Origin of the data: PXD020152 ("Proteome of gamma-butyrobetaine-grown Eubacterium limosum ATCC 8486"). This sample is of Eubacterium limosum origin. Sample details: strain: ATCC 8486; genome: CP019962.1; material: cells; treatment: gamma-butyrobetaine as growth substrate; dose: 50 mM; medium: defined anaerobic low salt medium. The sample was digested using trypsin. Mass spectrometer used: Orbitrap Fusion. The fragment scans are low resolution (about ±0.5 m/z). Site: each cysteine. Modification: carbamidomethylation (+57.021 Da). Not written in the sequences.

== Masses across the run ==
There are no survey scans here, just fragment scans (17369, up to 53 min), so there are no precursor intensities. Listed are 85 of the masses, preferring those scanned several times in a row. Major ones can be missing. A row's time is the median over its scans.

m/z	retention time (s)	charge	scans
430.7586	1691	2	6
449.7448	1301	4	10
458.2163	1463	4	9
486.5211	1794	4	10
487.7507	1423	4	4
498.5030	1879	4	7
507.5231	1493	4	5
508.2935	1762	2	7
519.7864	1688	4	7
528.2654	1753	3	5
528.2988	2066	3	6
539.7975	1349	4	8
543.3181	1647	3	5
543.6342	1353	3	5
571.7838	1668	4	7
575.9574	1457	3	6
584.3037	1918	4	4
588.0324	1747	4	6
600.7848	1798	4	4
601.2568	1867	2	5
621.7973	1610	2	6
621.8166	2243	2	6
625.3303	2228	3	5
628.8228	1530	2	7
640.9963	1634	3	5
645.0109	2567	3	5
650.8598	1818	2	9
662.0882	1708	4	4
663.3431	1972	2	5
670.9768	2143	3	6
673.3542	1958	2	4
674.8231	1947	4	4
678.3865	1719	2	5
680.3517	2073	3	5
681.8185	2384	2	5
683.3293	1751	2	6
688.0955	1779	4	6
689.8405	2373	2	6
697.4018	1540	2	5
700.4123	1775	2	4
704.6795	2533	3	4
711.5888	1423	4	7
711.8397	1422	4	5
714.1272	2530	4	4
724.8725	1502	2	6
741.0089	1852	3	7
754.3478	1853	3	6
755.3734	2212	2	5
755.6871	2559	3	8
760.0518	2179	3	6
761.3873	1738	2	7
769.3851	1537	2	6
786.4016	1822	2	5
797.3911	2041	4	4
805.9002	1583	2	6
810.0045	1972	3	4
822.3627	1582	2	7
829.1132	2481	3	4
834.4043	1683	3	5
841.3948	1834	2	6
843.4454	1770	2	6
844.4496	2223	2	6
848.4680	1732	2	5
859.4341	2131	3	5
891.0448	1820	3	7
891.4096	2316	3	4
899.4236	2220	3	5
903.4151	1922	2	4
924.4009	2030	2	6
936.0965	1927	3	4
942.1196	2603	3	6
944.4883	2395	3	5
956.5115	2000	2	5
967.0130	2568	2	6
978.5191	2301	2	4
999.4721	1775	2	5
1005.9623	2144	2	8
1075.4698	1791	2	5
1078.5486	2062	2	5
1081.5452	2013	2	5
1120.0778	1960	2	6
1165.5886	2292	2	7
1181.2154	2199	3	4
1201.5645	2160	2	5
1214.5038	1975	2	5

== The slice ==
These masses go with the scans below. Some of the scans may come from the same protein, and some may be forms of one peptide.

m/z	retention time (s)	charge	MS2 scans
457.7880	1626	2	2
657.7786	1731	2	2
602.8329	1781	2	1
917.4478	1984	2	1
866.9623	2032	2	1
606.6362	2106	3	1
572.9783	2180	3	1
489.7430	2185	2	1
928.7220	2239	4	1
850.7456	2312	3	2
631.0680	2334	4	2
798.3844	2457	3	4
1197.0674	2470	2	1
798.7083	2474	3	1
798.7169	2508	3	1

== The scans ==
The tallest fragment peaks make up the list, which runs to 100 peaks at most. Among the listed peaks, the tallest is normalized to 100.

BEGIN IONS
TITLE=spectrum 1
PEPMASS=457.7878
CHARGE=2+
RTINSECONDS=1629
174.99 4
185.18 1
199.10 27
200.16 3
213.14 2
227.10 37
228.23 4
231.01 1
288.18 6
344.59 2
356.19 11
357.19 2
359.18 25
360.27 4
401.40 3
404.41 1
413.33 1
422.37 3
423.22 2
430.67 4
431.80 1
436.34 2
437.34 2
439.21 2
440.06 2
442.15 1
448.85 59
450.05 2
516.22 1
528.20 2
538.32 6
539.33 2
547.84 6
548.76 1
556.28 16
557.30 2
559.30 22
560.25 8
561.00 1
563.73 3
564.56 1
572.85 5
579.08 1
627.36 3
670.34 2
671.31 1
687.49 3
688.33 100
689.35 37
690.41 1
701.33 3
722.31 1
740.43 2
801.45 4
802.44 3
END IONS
Best hit: ILETVALR, 0.99
Protein: Type 1 encapsulin shell protein (B2M23_19830, A0AAC9W508)
Peak identities: y1 at 174.99, a2 at 199.10, b2 at 227.10, y2 at 288.18, b3 at 356.19, b3 isotope at 357.19, y3 at 359.18, y3 isotope at 360.27, y7^2 at 401.40, b4-H2O at 439.21, p-H2O^2 at 448.85, b5-H2O at 538.32, b5-H2O isotope at 539.33, b5 at 556.28, b5 isotope at 557.30, y5 at 559.30, y5 isotope at 560.25, b6 at 627.36, y6-H2O at 670.34, y6 at 688.33, y6 isotope at 689.35, b7 at 740.43, y7 at 801.45, y7 isotope at 802.44

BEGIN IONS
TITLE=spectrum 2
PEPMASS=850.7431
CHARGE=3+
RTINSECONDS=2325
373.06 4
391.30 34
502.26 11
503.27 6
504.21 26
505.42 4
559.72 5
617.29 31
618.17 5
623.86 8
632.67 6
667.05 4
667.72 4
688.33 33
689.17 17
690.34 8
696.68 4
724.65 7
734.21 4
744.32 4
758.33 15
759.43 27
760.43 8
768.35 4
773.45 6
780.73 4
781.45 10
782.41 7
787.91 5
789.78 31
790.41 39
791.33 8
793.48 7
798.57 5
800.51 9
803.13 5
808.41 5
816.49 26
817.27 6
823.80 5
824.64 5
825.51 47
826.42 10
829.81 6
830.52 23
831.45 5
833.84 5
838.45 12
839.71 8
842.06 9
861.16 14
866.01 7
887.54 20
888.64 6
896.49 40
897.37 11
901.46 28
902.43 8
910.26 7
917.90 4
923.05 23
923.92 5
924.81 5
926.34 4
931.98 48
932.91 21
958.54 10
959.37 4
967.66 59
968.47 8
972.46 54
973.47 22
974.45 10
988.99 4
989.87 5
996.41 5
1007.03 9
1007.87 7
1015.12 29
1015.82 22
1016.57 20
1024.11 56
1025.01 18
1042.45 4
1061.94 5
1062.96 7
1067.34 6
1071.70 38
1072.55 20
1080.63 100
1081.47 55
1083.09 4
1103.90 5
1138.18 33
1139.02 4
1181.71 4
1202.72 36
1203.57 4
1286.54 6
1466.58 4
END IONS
Best hit: REDWGTGEN[Deamidated]AFSNIAAAAALLDEK, 0.85
Protein: Type 1 encapsulin shell protein (B2M23_19830, A0AAC9W508)
Peak identities: y3 at 391.30, y4 at 504.21, y5 at 617.29, y5 isotope at 618.17, y6 at 688.33, y6 isotope at 689.17, y7 at 759.43, y7 isotope at 760.43, b14^2 at 789.78, b15-H2O^2 at 816.49, b15^2 at 825.51, y8 at 830.52, y8 isotope at 831.45, b16^2 at 861.16, b17-H2O^2 at 887.54, b17^2 at 896.49, y9 at 901.46, y9 isotope at 902.43, b18-H2O^2 at 923.05, b18^2 at 931.98, b19-H2O^2 at 958.54, b19^2 at 967.66, y10 at 972.46, y10 isotope at 973.47, b20-H2O^2 at 1015.12, b20^2 at 1024.11, b21-H2O^2 at 1071.70, b21^2 at 1080.63, b22^2 at 1138.18, b23^2 at 1202.72

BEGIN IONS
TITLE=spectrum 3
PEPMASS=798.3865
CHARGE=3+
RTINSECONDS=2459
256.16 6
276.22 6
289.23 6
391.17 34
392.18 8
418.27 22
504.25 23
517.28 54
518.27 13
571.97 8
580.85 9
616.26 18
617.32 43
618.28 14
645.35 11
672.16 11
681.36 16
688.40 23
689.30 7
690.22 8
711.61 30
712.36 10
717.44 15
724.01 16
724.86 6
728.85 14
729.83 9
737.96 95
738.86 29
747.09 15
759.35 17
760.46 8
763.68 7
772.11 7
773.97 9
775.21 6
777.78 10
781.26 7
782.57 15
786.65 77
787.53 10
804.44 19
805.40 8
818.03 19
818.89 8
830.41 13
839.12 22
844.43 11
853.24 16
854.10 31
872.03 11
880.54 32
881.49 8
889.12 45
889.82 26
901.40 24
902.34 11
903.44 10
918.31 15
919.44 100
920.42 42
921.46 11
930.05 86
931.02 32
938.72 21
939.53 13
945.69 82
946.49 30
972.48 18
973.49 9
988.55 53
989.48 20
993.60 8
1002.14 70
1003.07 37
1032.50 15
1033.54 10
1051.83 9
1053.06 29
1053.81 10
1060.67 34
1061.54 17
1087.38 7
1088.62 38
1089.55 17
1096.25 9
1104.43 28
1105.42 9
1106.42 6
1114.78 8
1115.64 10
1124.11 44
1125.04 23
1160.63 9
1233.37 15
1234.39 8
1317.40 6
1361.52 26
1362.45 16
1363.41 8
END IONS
Best hit: TTAPFGDDLWEQIDSTVVEAAK, 0.99
Protein: Type 1 encapsulin shell protein (B2M23_19830, A0AAC9W508)
Peak identities: b3-H2O at 256.16, y3 at 289.23, y4 at 418.27, y5 at 517.28, y11^2 at 580.85, y6 at 616.26, b11^2 at 617.32, y12^2 at 645.35, b12^2 at 681.36, b7 at 690.22, y7 at 717.44, b13^2 at 737.96, y8 at 804.44, b15^2 at 839.12, b16-H2O^2 at 880.54, b9 at 918.31, y9 at 919.44, y9 isotope at 920.42, y17^2 or b17^2 at 938.72, b18^2 at 988.55, y10 at 1032.50, y10 isotope at 1033.54, b19^2 at 1053.06, y19^2 at 1060.67, b20^2 at 1088.62, y20^2 at 1096.25, b10 at 1104.43, b10 isotope at 1105.42, b21^2 at 1124.11, y11 at 1160.63, b11 at 1233.37, b11 isotope at 1234.39, b12 at 1361.52, b12 isotope at 1362.45

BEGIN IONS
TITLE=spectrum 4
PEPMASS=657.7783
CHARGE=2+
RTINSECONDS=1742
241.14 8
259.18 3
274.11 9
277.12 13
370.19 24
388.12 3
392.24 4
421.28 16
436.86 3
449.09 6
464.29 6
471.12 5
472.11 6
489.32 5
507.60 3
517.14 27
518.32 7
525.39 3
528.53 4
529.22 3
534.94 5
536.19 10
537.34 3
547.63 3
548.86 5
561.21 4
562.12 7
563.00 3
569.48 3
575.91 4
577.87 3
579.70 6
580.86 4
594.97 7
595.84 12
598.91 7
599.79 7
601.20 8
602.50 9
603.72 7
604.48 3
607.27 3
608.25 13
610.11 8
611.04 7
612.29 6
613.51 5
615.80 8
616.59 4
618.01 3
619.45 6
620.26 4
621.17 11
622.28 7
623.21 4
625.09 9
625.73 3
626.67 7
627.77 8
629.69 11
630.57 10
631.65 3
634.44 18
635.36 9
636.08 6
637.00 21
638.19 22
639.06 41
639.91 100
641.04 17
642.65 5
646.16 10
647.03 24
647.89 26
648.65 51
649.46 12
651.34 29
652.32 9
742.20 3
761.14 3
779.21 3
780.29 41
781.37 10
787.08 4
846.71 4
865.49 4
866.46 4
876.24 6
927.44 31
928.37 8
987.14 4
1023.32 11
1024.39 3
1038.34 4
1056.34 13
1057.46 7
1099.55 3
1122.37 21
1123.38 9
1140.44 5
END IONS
Best hit: EEEFEDDFVR, 0.99
Protein: Type 1 encapsulin shell protein (B2M23_19830, A0AAC9W508)
Peak identities: b2-H2O at 241.14, b2 at 259.18, y2 at 274.11, b3-H2O at 370.19, b3 at 388.12, y3 at 421.28, b4-H2O at 517.14, y4 at 536.19, y4 isotope at 537.34, b5-H2O at 646.16, p-H2O^2 at 648.65, y5 at 651.34, y5 isotope at 652.32, b6 at 779.21, y6 at 780.29, y6 isotope at 781.37, b7-H2O at 876.24, y7 at 927.44, y7 isotope at 928.37, b8-H2O at 1023.32, b8-H2O isotope at 1024.39, y8 at 1056.34, y8 isotope at 1057.46, b9-H2O at 1122.37, b9-H2O isotope at 1123.38, b9 at 1140.44

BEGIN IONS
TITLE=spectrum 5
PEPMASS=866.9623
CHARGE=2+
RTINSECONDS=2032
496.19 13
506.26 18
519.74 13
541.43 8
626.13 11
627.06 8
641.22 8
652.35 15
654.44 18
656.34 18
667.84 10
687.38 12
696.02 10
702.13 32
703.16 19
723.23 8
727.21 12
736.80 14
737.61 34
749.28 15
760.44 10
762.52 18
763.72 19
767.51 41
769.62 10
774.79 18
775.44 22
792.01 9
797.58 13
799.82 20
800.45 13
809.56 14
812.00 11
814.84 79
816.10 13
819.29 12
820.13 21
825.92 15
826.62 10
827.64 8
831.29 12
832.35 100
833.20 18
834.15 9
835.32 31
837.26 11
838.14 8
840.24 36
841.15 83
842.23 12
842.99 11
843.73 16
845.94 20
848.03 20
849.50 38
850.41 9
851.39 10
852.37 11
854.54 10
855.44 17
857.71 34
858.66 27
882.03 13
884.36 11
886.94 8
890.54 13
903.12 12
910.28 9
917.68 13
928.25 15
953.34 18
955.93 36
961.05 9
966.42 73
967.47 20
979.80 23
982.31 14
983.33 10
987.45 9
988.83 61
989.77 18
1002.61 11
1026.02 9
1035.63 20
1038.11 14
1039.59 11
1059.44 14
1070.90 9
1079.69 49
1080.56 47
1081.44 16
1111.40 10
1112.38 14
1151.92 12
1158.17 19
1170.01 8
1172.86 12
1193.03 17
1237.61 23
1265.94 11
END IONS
Best hit: ALGLEGLLN[Deamidated]AQGVTTM[Oxidation]K, 0.90 or ALGLEGLLNAQ[Deamidated]GVTTM[Oxidation]K, 0.05
Protein: Type 1 encapsulin shell protein (B2M23_19830, A0AAC9W508)
Peak identities, assuming the first: y4 at 496.19, b6 at 541.43, y6 at 652.35, b7 at 654.44, b8 at 767.51, y8 at 851.39, p-H2O^2 at 857.71, y9 at 966.42, y9 isotope at 967.47, y10 at 1079.69, b13 at 1237.61

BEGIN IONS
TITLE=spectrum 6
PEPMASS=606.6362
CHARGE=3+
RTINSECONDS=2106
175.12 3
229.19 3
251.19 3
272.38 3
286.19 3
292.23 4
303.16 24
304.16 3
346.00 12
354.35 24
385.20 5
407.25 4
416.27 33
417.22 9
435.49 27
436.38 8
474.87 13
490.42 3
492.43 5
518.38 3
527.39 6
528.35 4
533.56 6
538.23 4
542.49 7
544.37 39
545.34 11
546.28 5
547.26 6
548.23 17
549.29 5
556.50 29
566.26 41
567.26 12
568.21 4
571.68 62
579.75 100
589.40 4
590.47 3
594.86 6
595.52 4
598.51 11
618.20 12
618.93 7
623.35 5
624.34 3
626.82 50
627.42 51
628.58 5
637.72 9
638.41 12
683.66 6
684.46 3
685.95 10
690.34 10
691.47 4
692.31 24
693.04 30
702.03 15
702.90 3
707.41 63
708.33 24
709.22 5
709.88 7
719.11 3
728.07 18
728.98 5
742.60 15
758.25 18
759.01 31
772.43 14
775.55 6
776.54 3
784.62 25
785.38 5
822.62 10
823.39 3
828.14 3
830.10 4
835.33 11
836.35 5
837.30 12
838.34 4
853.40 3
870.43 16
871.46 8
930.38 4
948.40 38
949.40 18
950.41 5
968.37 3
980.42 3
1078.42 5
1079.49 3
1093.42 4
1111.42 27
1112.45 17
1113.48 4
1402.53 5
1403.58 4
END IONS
Best hit: YSLAMGPDLYYQLQR, 0.99
Protein: Type 1 encapsulin shell protein (B2M23_19830, A0AAC9W508)
Peak identities: y1 at 175.12, b2 at 251.19, y2-NH3 at 286.19, y2 at 303.16, y5^2 at 354.35, a4 at 407.25, y3 at 416.27, b9^2 at 474.87, y7^2 at 492.43, a5 at 538.23, y4 at 544.37, y4 isotope at 545.34, b10-H2O^2 at 547.26, b5-H2O at 548.23, b5-H2O isotope at 549.29, b10^2 at 556.50, b5 at 566.26, b5 isotope at 567.26, y9^2 at 598.51, b6 at 623.35, y10^2 at 626.82, b11^2 at 637.72, y5-NH3 at 690.34, y5-NH3 isotope at 691.47, y11^2 at 692.31, b12^2 at 702.03, y5 at 707.41, y5 isotope at 708.33, y12^2 at 728.07, b13^2 at 758.25, y13^2 at 784.62, b14^2 at 822.62, y14^2 at 828.14, b8 at 835.33, b8 isotope at 836.35, y6-NH3 at 853.40, y6 at 870.43, y6 isotope at 871.46, b9-H2O at 930.38, b9 at 948.40, b9 isotope at 949.40, b10 at 1111.42, b10 isotope at 1112.45

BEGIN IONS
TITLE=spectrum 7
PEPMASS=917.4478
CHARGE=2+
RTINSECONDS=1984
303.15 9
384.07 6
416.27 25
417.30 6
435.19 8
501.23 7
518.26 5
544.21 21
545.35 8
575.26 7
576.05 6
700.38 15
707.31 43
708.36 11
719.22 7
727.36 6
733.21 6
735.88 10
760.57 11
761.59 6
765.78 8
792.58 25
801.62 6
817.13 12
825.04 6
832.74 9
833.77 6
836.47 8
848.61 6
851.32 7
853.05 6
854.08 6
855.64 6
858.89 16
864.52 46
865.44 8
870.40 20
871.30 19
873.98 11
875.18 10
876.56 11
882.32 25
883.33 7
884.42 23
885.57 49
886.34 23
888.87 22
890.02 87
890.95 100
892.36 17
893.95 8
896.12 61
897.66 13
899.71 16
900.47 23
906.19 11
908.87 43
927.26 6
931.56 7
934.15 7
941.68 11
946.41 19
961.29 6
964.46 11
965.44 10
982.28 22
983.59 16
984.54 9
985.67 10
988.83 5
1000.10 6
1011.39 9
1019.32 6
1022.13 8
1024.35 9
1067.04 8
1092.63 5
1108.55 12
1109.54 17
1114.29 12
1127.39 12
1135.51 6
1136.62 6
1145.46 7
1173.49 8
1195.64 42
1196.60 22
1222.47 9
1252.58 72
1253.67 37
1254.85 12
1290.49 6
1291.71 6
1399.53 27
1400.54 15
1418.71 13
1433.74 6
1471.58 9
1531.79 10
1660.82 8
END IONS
Relative to scan 6, the neutral mass is about 15.99 Da heavier. The peaks in common include that scan's y2, y3, y4, y5 and y6. Moved by the same mass, divided by the ion's charge: that scan's b8 to 851.32, b9 to 964.46, b10 to 1127.39, y11^2 to 700.38, y12^2 to 735.88.
Best hit: YSLAM[Oxidation]GPDLYYQLQR, 0.99
Protein: Type 1 encapsulin shell protein (B2M23_19830, A0AAC9W508)
Peak identities: y2 at 303.15, y3 at 416.27, b4 at 435.19, y4 at 544.21, y4 isotope at 545.35, y11^2 at 700.38, y5 at 707.31, y5 isotope at 708.36, y12^2 at 735.88, y13^2 at 792.58, b8 at 851.32, y6 at 870.40, p-H2O^2 at 908.87, b9-H2O at 946.41, b9 at 964.46, y7 at 983.59, y7 isotope at 984.54, b10-H2O at 1109.54, b10 at 1127.39, y9 at 1195.64, y9 isotope at 1196.60, y10 at 1252.58, y10 isotope at 1253.67, b11 at 1290.49, y11 at 1399.53, b12 at 1418.71, b13 at 1531.79

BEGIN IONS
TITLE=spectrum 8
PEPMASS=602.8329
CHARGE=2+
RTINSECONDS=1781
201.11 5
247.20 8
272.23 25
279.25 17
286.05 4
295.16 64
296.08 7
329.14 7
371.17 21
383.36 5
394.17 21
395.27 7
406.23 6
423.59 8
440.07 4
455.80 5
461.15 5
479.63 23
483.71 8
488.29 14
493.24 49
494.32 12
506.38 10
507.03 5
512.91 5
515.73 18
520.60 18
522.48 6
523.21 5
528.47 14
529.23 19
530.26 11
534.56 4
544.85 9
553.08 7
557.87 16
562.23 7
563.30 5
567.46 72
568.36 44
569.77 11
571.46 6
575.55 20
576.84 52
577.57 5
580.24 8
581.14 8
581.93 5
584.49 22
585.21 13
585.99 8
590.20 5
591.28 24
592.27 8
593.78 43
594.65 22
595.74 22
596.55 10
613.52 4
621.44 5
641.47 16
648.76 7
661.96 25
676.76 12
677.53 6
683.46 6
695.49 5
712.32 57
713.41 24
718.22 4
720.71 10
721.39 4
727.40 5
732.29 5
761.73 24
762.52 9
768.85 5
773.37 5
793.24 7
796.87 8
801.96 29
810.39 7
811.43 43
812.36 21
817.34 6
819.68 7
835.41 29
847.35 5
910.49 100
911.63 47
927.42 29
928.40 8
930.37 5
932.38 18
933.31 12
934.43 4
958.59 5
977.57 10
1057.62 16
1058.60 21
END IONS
Best hit: VKNGEAIVVFE, 0.99
Protein: Type 1 encapsulin shell protein (B2M23_19830, A0AAC9W508)
Peak identities: y2 at 295.16, a4 at 371.17, y3 at 394.17, y3 isotope at 395.27, y4 at 493.24, y4 isotope at 494.32, p-H2O^2 at 593.78, b7 at 712.32, b7 isotope at 713.41, b8 at 811.43, b8 isotope at 812.36, b9 at 910.49, b9 isotope at 911.63, y9 at 977.57, b10 at 1057.62

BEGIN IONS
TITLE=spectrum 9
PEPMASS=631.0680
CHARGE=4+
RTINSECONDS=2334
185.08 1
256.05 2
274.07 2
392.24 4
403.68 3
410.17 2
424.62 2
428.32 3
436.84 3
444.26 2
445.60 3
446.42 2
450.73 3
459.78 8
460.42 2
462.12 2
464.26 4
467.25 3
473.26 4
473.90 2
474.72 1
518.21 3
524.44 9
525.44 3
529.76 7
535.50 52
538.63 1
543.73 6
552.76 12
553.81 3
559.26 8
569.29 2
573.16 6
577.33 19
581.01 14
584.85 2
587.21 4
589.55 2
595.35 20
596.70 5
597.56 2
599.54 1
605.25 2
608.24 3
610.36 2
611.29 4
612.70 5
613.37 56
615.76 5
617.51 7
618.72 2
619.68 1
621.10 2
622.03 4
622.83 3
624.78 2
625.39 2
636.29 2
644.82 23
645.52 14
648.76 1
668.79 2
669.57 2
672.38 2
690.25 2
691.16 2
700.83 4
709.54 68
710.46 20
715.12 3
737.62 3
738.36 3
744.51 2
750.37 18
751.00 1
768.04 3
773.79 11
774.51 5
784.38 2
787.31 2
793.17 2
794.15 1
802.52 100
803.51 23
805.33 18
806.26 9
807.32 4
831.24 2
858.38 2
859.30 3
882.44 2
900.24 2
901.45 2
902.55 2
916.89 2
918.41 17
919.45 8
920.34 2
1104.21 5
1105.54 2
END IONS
Compared with scan 3, this peptide measures about 128.11 Da heavier. Recurring here: that scan's b9. Shifted by that mass, divided by the ion's charge: scan 3's y5 to 645.52 (y6 here), y11^2 to 644.82 (y12^2 here), y12^2 to 709.54 (y13^2 here).
Best hit: TTAPFGDDLWEQIDSTVVEAAKK, 0.99
Protein: Type 1 encapsulin shell protein (B2M23_19830, A0AAC9W508)
Peak identities: b5 at 518.21, y10^2 at 524.44, y14^3 at 535.50, b10^2 at 552.76, y11^2 at 581.01, y12^2 at 644.82, y6 at 645.52, y13^2 at 709.54, y20^3 at 750.37, y21^3 at 773.79, y14^2 at 802.52, b8 at 805.33, b8 isotope at 806.26, b9 at 918.41, b9 isotope at 919.45

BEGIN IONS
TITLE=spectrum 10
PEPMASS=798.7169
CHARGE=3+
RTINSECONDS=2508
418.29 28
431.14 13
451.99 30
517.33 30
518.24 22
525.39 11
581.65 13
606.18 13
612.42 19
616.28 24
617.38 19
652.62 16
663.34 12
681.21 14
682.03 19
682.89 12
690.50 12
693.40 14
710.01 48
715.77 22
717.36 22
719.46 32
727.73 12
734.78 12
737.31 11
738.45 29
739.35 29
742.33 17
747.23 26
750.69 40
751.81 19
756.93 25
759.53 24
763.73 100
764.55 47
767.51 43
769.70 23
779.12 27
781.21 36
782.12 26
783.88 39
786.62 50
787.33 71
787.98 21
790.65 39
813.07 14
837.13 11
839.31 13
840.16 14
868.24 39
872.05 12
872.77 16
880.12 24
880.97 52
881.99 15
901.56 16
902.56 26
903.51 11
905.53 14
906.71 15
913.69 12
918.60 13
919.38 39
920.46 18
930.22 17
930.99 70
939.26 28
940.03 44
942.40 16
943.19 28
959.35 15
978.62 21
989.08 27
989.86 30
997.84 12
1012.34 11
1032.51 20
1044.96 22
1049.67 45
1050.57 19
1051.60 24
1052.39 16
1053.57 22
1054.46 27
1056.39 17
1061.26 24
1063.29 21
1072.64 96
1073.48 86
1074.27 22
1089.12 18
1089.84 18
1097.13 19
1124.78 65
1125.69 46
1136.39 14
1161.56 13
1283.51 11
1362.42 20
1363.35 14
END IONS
Compared with scan 3, the neutral mass is about 0.99 Da heavier. Shared peaks include scan 3's b15^2, b20^2, y4, y5, y6, y7, y9 and y10.
Best hit: TTAPFGDDLWEQ[Deamidated]IDSTVVEAAK, 0.98
Protein: Type 1 encapsulin shell protein (B2M23_19830, A0AAC9W508)
Peak identities: y4 at 418.29, y5 at 517.33, y11^2 at 581.65, y6 at 616.28, b12^2 at 682.03, y7 at 717.36, b13^2 at 738.45, b15^2 at 839.31, b16-H2O^2 at 880.97, y9 at 919.38, y9 isotope at 920.46, y17^2 or b17^2 at 939.26, b18^2 at 989.08, y10 at 1032.51, b19^2 at 1053.57, y19^2 at 1061.26, b20^2 at 1089.12, b21^2 at 1124.78, y11 at 1161.56

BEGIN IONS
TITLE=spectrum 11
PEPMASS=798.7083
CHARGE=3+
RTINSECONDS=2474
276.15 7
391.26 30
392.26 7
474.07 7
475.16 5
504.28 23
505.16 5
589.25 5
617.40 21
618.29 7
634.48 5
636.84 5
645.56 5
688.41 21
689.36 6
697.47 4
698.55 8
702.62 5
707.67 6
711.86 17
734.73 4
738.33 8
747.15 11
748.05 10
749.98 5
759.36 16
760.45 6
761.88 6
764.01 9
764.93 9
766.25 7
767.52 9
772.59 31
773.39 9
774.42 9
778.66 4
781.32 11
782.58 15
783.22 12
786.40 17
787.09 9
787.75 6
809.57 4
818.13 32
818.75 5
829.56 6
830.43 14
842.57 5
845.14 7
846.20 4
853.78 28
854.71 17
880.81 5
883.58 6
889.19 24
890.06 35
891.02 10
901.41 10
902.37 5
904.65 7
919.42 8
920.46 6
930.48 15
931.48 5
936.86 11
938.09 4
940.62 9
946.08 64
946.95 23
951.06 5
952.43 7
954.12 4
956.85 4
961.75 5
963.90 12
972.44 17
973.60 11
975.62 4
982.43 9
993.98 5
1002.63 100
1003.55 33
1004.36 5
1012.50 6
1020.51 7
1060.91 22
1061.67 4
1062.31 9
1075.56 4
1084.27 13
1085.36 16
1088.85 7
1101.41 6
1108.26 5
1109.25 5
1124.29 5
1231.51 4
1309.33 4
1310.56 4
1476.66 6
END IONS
Compared with scan 2, the neutral mass is about 156.10 Da lighter. Shared peaks include scan 2's y3, y4, y5, y6, y7, y8, y9 and y10. Moved by the same mass, divided by the ion's charge: scan 2's b14^2 to 711.86 (b13^2 here), b16^2 to 783.22 (b15^2 here), b17^2 to 818.13 (b16^2 here), b18^2 to 853.78 (b17^2 here), b19^2 to 889.19 (b18^2 here).
Best hit: EDWGTGEN[Deamidated]AFSNIAAAAALLDEK, 0.90
Protein: Type 1 encapsulin shell protein (B2M23_19830, A0AAC9W508)
Peak identities: y2 at 276.15, y3 at 391.26, y3 isotope at 392.26, y4 at 504.28, y4 isotope at 505.16, y5 at 617.40, y5 isotope at 618.29, y6 at 688.41, y6 isotope at 689.36, b13^2 at 711.86, b14-H2O^2 at 738.33, b14^2 or a7 at 747.15, y7 at 759.36, y7 isotope at 760.45, b15^2 at 783.22, b16^2 at 818.13, y8 at 830.43, b17^2 at 853.78, b18^2 at 889.19, y9 at 901.41, y9 isotope at 902.37, b19-H2O^2 at 936.86, b19^2 at 946.08, y19^2 at 954.12, y10 at 972.44, y10 isotope at 973.60, y20^2 at 982.43, b20^2 at 1002.63, y21^2 at 1075.56, y11 at 1085.36, b10 at 1108.26, b12 at 1309.33

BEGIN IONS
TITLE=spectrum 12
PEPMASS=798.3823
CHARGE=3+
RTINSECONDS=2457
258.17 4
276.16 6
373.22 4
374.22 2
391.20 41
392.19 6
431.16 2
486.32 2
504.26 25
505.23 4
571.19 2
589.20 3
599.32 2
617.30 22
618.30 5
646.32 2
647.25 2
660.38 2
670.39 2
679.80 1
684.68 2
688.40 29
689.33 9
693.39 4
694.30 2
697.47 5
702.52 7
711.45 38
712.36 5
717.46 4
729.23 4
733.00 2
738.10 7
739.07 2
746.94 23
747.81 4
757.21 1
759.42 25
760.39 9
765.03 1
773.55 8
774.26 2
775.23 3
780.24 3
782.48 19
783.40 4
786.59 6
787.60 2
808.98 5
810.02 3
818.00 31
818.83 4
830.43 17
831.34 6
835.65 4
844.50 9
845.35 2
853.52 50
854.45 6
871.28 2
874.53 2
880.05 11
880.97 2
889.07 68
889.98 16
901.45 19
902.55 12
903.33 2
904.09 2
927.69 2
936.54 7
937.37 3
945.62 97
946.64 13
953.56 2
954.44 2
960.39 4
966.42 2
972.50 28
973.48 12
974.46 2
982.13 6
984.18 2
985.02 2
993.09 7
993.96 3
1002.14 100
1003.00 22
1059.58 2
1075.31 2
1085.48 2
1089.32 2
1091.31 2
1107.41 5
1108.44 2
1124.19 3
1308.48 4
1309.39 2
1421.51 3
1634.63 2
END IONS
Against scan 11, this peptide measures about 0.98 Da lighter. Shared peaks include that scan's y4, y5, y6, y7, y8, y9, y10 and y20^2.
Best hit: EDWGTGENAFSNIAAAAALLDEK, 0.99
Protein: Type 1 encapsulin shell protein (B2M23_19830, A0AAC9W508)
Peak identities: y2-H2O at 258.17, y2 at 276.16, y3-H2O at 373.22, y3 at 391.20, y3 isotope at 392.19, b3 at 431.16, y4-H2O at 486.32, y4 at 504.26, y4 isotope at 505.23, b5-H2O at 571.19, b5 at 589.20, y5 at 617.30, y5 isotope at 618.30, b6 at 646.32, y6-H2O at 670.39, y6 at 688.40, y6 isotope at 689.33, b13^2 at 711.45, y14^2 at 717.46, b14^2 at 746.94, y7 at 759.42, y7 isotope at 760.39, b7 at 775.23, b15^2 at 782.48, b16-H2O^2 at 808.98, b16^2 at 818.00, y8 at 830.43, y8 isotope at 831.34, b17-H2O^2 at 844.50, b17^2 at 853.52, b8-H2O at 871.28, b18-H2O^2 at 880.05, b18^2 at 889.07, y9 at 901.45, y9 isotope at 902.55, b19-H2O^2 at 936.54, b19^2 at 945.62, y19^2 at 953.56, b9 at 960.39, y10 at 972.50, y10 isotope at 973.48, y20^2 at 982.13, b20-H2O^2 at 993.09, b20^2 at 1002.14, b10-H2O at 1089.32, b10 at 1107.41, b10 isotope at 1108.44, b12 at 1308.48, b12 isotope at 1309.39, b13 at 1421.51

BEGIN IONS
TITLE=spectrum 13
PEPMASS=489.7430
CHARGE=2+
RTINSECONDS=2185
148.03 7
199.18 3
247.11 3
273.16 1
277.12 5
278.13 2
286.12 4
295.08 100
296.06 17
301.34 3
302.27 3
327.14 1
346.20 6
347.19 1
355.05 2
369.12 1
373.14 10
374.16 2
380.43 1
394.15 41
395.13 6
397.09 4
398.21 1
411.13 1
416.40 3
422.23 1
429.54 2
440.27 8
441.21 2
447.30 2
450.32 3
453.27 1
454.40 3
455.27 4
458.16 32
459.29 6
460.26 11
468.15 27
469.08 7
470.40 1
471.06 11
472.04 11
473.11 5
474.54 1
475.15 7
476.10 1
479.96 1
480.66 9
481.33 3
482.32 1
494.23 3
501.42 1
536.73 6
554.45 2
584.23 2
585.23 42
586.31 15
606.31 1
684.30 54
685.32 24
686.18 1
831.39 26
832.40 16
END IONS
Relative to scan 8, this peptide measures about 226.18 Da lighter. The peaks in common include scan 8's y2 and y3. Shifted by that mass: that scan's b8 to 585.23 (b6 here), b9 to 684.30 (b7 here), b10 to 831.39 (b8 here).
Best hit: N[Deamidated]GEAIVVFE, 0.95
Protein: Type 1 encapsulin shell protein (B2M23_19830, A0AAC9W508)
Peak identities: y1 at 148.03, y2-H2O at 277.12, y2 at 295.08, b4 at 373.14, b4 isotope at 374.16, y3 at 394.15, y3 isotope at 395.13, a5 at 458.16, b5-H2O at 468.15, y4-H2O at 475.15, y4-H2O isotope at 476.10, p-H2O^2 at 480.66, b6 at 585.23, b6 isotope at 586.31, b7 at 684.30, b7 isotope at 685.32, b8 at 831.39, b8 isotope at 832.40

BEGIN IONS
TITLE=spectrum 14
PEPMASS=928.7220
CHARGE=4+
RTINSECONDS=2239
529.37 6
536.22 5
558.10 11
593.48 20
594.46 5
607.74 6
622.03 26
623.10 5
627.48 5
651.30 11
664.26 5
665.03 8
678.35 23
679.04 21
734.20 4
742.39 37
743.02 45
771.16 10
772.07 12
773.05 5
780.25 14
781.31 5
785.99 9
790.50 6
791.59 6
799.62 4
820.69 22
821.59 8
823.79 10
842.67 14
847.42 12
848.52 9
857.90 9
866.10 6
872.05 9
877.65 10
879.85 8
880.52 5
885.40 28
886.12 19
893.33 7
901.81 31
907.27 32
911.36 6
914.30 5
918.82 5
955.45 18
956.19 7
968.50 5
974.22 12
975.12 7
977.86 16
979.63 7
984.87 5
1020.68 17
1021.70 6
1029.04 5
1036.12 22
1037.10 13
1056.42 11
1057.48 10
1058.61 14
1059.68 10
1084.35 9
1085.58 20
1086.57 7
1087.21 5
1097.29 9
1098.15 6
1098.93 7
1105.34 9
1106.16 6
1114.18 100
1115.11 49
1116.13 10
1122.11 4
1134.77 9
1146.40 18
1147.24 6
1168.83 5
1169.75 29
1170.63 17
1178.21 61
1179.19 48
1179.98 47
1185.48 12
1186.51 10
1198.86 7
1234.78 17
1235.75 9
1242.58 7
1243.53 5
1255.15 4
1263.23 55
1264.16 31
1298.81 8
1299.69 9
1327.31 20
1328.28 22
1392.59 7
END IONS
Best hit: RFLPLYGPLGAGIQGVNVDAQTKEEEFEDDFVR picked at isotope +2, 0.98
Protein: Type 1 encapsulin shell protein (B2M23_19830, A0AAC9W508)
Peak identities: y4 at 536.22, b10^2 at 558.10, b11^2 or y9^2 at 593.48, b12^2 at 622.03, b5 at 627.48, y5 at 651.30, b13^2 at 678.35, b14^2 at 742.39, b15^2 at 771.16, y6 at 780.25, y6 isotope at 781.31, y20^3 at 785.99, b6 at 790.50, b16^2 at 820.69, y22^3 or b24^3 at 842.67, b7 at 847.42, y14^2 at 872.05, b17^2 at 877.65, y26^3 at 955.45, y17^2 at 1036.12, y8 at 1056.42, b21^2 at 1084.35, y18^2 at 1085.58, y19^2 at 1114.18, b22^2 at 1134.77, y20^2 at 1178.21, y9 at 1185.48, y9 isotope at 1186.51, b23^2 at 1198.86, y21^2 at 1234.78, b12 at 1242.58, b12 isotope at 1243.53, y22^2 or b24^2 at 1263.23, y23^2 at 1298.81, y24^2 at 1327.31

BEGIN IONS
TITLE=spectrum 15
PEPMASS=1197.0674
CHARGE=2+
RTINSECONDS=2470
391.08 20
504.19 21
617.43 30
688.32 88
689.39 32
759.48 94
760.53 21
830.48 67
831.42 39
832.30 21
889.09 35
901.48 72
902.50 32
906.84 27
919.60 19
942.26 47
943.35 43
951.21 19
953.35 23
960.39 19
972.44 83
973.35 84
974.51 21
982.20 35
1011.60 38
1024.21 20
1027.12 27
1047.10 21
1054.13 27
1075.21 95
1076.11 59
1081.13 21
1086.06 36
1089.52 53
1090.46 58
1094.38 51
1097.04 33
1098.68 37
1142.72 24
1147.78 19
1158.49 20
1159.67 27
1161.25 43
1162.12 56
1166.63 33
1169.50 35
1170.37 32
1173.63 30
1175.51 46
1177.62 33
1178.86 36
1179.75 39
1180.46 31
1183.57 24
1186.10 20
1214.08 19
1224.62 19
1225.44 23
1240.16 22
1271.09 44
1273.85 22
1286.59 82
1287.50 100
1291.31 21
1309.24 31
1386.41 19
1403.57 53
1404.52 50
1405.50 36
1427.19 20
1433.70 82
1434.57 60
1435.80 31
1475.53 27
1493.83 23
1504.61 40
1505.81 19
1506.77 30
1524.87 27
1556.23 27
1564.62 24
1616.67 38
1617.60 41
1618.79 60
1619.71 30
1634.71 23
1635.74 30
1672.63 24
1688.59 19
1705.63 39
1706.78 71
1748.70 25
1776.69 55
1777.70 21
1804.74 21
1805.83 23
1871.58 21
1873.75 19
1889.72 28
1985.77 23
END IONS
Same neutral mass as scan 12, in a different charge state and at about the same time. Recurring here: scan 12's y5, y6, y7, y8, y9, y10, y19^2 and y20^2.
Best hit: EDWGTGENAFSNIAAAAALLDEK, 0.99
Protein: Type 1 encapsulin shell protein (B2M23_19830, A0AAC9W508)
Peak identities: y3 at 391.08, y4 at 504.19, y5 at 617.43, y6 at 688.32, y6 isotope at 689.39, y7 at 759.48, y7 isotope at 760.53, y8 at 830.48, y8 isotope at 831.42, y9 at 901.48, y9 isotope at 902.50, b9-H2O at 942.26, y19^2 at 953.35, b9 at 960.39, y10 at 972.44, y20^2 at 982.20, y21^2 at 1075.21, y13 at 1286.59, b13-H2O at 1403.57, b13-H2O isotope at 1404.52, y14 at 1433.70, y14 isotope at 1434.57, b14-NH3 at 1475.53, y15 at 1504.61, y15 isotope at 1505.81, b16-H2O at 1616.67, b16-H2O isotope at 1617.60, y16 at 1618.79, y16 isotope at 1619.71, b16 at 1634.71, b17-NH3 at 1688.59, b17 at 1705.63, a18 at 1748.70, b18 at 1776.69, b18 isotope at 1777.70, y18 at 1804.74, y18 isotope at 1805.83, b19 at 1889.72

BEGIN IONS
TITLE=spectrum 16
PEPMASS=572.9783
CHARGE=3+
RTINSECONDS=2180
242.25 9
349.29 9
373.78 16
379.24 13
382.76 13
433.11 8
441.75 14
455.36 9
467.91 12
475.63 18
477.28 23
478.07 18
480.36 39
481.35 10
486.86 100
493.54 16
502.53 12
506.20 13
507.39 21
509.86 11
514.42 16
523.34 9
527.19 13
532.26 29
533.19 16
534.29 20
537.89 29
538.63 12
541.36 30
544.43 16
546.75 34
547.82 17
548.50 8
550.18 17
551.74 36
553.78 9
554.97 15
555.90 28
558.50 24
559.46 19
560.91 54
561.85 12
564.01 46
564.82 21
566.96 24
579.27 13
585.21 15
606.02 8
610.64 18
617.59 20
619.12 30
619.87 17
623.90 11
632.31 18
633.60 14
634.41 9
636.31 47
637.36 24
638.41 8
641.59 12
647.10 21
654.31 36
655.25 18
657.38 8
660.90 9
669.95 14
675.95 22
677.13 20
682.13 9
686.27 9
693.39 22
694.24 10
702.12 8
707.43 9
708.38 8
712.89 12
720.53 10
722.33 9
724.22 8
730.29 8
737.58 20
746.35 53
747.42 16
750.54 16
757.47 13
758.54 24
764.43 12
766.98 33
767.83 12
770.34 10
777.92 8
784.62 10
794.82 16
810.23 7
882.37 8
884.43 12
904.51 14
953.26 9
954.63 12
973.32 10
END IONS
Against scan 5, this peptide measures about 16.00 Da lighter. Recurring here: scan 5's b7. Shifted by that mass: scan 5's y4 to 480.36, y6 to 636.31.
Best hit: ALGLEGLLN[Deamidated]AQGVTTMK, 0.98
Protein: Type 1 encapsulin shell protein (B2M23_19830, A0AAC9W508)
Peak identities: b3 at 242.25, y3 at 379.24, b9^2 at 441.75, b10^2 at 477.28, y4 at 480.36, y4 isotope at 481.35, y10^2 or b11-H2O^2 at 532.26, b6 or b11^2 at 541.36, b12-H2O^2 at 560.91, y5 at 579.27, y12^2 at 617.59, b13^2 at 619.12, y6 at 636.31, y6 isotope at 637.36, b7 at 654.31, b7 isotope at 655.25, b14^2 at 669.95, b15^2 at 720.53, y7 at 764.43, y15^2 at 766.98, b9 at 882.37

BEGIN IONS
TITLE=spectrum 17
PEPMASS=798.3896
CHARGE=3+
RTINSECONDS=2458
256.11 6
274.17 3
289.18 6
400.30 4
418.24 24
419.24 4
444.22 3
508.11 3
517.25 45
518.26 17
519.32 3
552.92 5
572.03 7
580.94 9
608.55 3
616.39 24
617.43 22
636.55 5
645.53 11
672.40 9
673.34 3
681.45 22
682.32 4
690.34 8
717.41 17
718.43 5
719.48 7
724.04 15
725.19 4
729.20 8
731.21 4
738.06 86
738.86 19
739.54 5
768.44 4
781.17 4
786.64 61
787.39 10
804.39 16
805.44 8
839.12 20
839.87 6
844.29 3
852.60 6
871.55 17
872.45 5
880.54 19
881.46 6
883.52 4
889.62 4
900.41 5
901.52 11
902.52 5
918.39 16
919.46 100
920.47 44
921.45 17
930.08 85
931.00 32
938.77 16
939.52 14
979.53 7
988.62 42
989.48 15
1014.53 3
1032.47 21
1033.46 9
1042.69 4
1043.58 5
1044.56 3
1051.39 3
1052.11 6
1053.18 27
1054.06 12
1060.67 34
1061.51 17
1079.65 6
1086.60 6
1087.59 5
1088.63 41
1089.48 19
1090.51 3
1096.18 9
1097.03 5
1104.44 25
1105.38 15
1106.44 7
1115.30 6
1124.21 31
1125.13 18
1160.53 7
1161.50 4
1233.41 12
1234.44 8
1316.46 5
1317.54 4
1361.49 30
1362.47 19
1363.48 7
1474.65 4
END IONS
Same precursor as scan 3 and at about the same time. Shared peaks include scan 3's y8, y9, y10, y11, y11^2, y12^2, y19^2 and y20^2.
Best hit: TTAPFGDDLWEQIDSTVVEAAK, 0.99
Protein: Type 1 encapsulin shell protein (B2M23_19830, A0AAC9W508)
Peak identities: b3-H2O at 256.11, b3 at 274.17, y3 at 289.18, y4 at 418.24, y4 isotope at 419.24, y5 at 517.25, y11^2 at 580.94, y6 at 616.39, y12^2 at 645.53, b12-H2O^2 or b7-H2O at 672.40, b12^2 at 681.45, b7 at 690.34, y7 at 717.41, y7 isotope at 718.43, b13^2 at 738.06, b14-H2O^2 or y14-NH3^2 at 786.64, y8-NH3 at 787.39, y8 at 804.39, y8 isotope at 805.44, b15^2 at 839.12, y15^2 at 852.60, b16-H2O^2 at 880.54, b9-H2O at 900.41, b9 at 918.39, y9 at 919.46, y9 isotope at 920.47, b17-H2O^2 at 930.08, b17^2 or y17^2 at 938.77, b18^2 at 988.62, y10-H2O at 1014.53, y10 at 1032.47, y10 isotope at 1033.46, b19^2 at 1053.18, y19^2 at 1060.67, b20^2 at 1088.63, y20^2 at 1096.18, b10 at 1104.44, b10 isotope at 1105.38, b21^2 at 1124.21, y11 at 1160.53, y11 isotope at 1161.50, b11 at 1233.41, b11 isotope at 1234.44, b12 at 1361.49, b12 isotope at 1362.47, b13 at 1474.65

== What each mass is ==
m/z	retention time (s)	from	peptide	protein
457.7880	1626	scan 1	ILETVALR	Type 1 encapsulin shell protein (A0AAC9W508)
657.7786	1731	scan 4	EEEFEDDFVR	Type 1 encapsulin shell protein (A0AAC9W508)
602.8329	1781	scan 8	VKNGEAIVVFE	Type 1 encapsulin shell protein (A0AAC9W508)
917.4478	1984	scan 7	YSLAM[Oxidation]GPDLYYQLQR	Type 1 encapsulin shell protein (A0AAC9W508)
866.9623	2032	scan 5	ALGLEGLLN[Deamidated]AQGVTTM[Oxidation]K (site uncertain)	Type 1 encapsulin shell protein (A0AAC9W508)
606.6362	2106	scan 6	YSLAMGPDLYYQLQR	Type 1 encapsulin shell protein (A0AAC9W508)
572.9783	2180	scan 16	ALGLEGLLN[Deamidated]AQGVTTMK	Type 1 encapsulin shell protein (A0AAC9W508)
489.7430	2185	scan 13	N[Deamidated]GEAIVVFE	Type 1 encapsulin shell protein (A0AAC9W508)
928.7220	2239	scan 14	RFLPLYGPLGAGIQGVNVDAQTKEEEFEDDFVR picked at isotope +2	Type 1 encapsulin shell protein (A0AAC9W508)
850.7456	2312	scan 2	REDWGTGEN[Deamidated]AFSNIAAAAALLDEK	Type 1 encapsulin shell protein (A0AAC9W508)
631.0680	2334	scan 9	TTAPFGDDLWEQIDSTVVEAAKK	Type 1 encapsulin shell protein (A0AAC9W508)
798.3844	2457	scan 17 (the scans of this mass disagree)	TTAPFGDDLWEQIDSTVVEAAK	Type 1 encapsulin shell protein (A0AAC9W508)
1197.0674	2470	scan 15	EDWGTGENAFSNIAAAAALLDEK	Type 1 encapsulin shell protein (A0AAC9W508)
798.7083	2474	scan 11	EDWGTGEN[Deamidated]AFSNIAAAAALLDEK	Type 1 encapsulin shell protein (A0AAC9W508)
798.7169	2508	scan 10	TTAPFGDDLWEQ[Deamidated]IDSTVVEAAK	Type 1 encapsulin shell protein (A0AAC9W508)

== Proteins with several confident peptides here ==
- Scans 1, 2, 3, 4, 5, 6, 7, 8, 9, 10, 11, 12, 13, 14, 15, 16 and 17: 11 peptides of Type 1 encapsulin shell protein (B2M23_19830, A0AAC9W508). These scans cover residues 7-29, 35-67, 126-166, 172-186 and 251-269 of its 269 residues.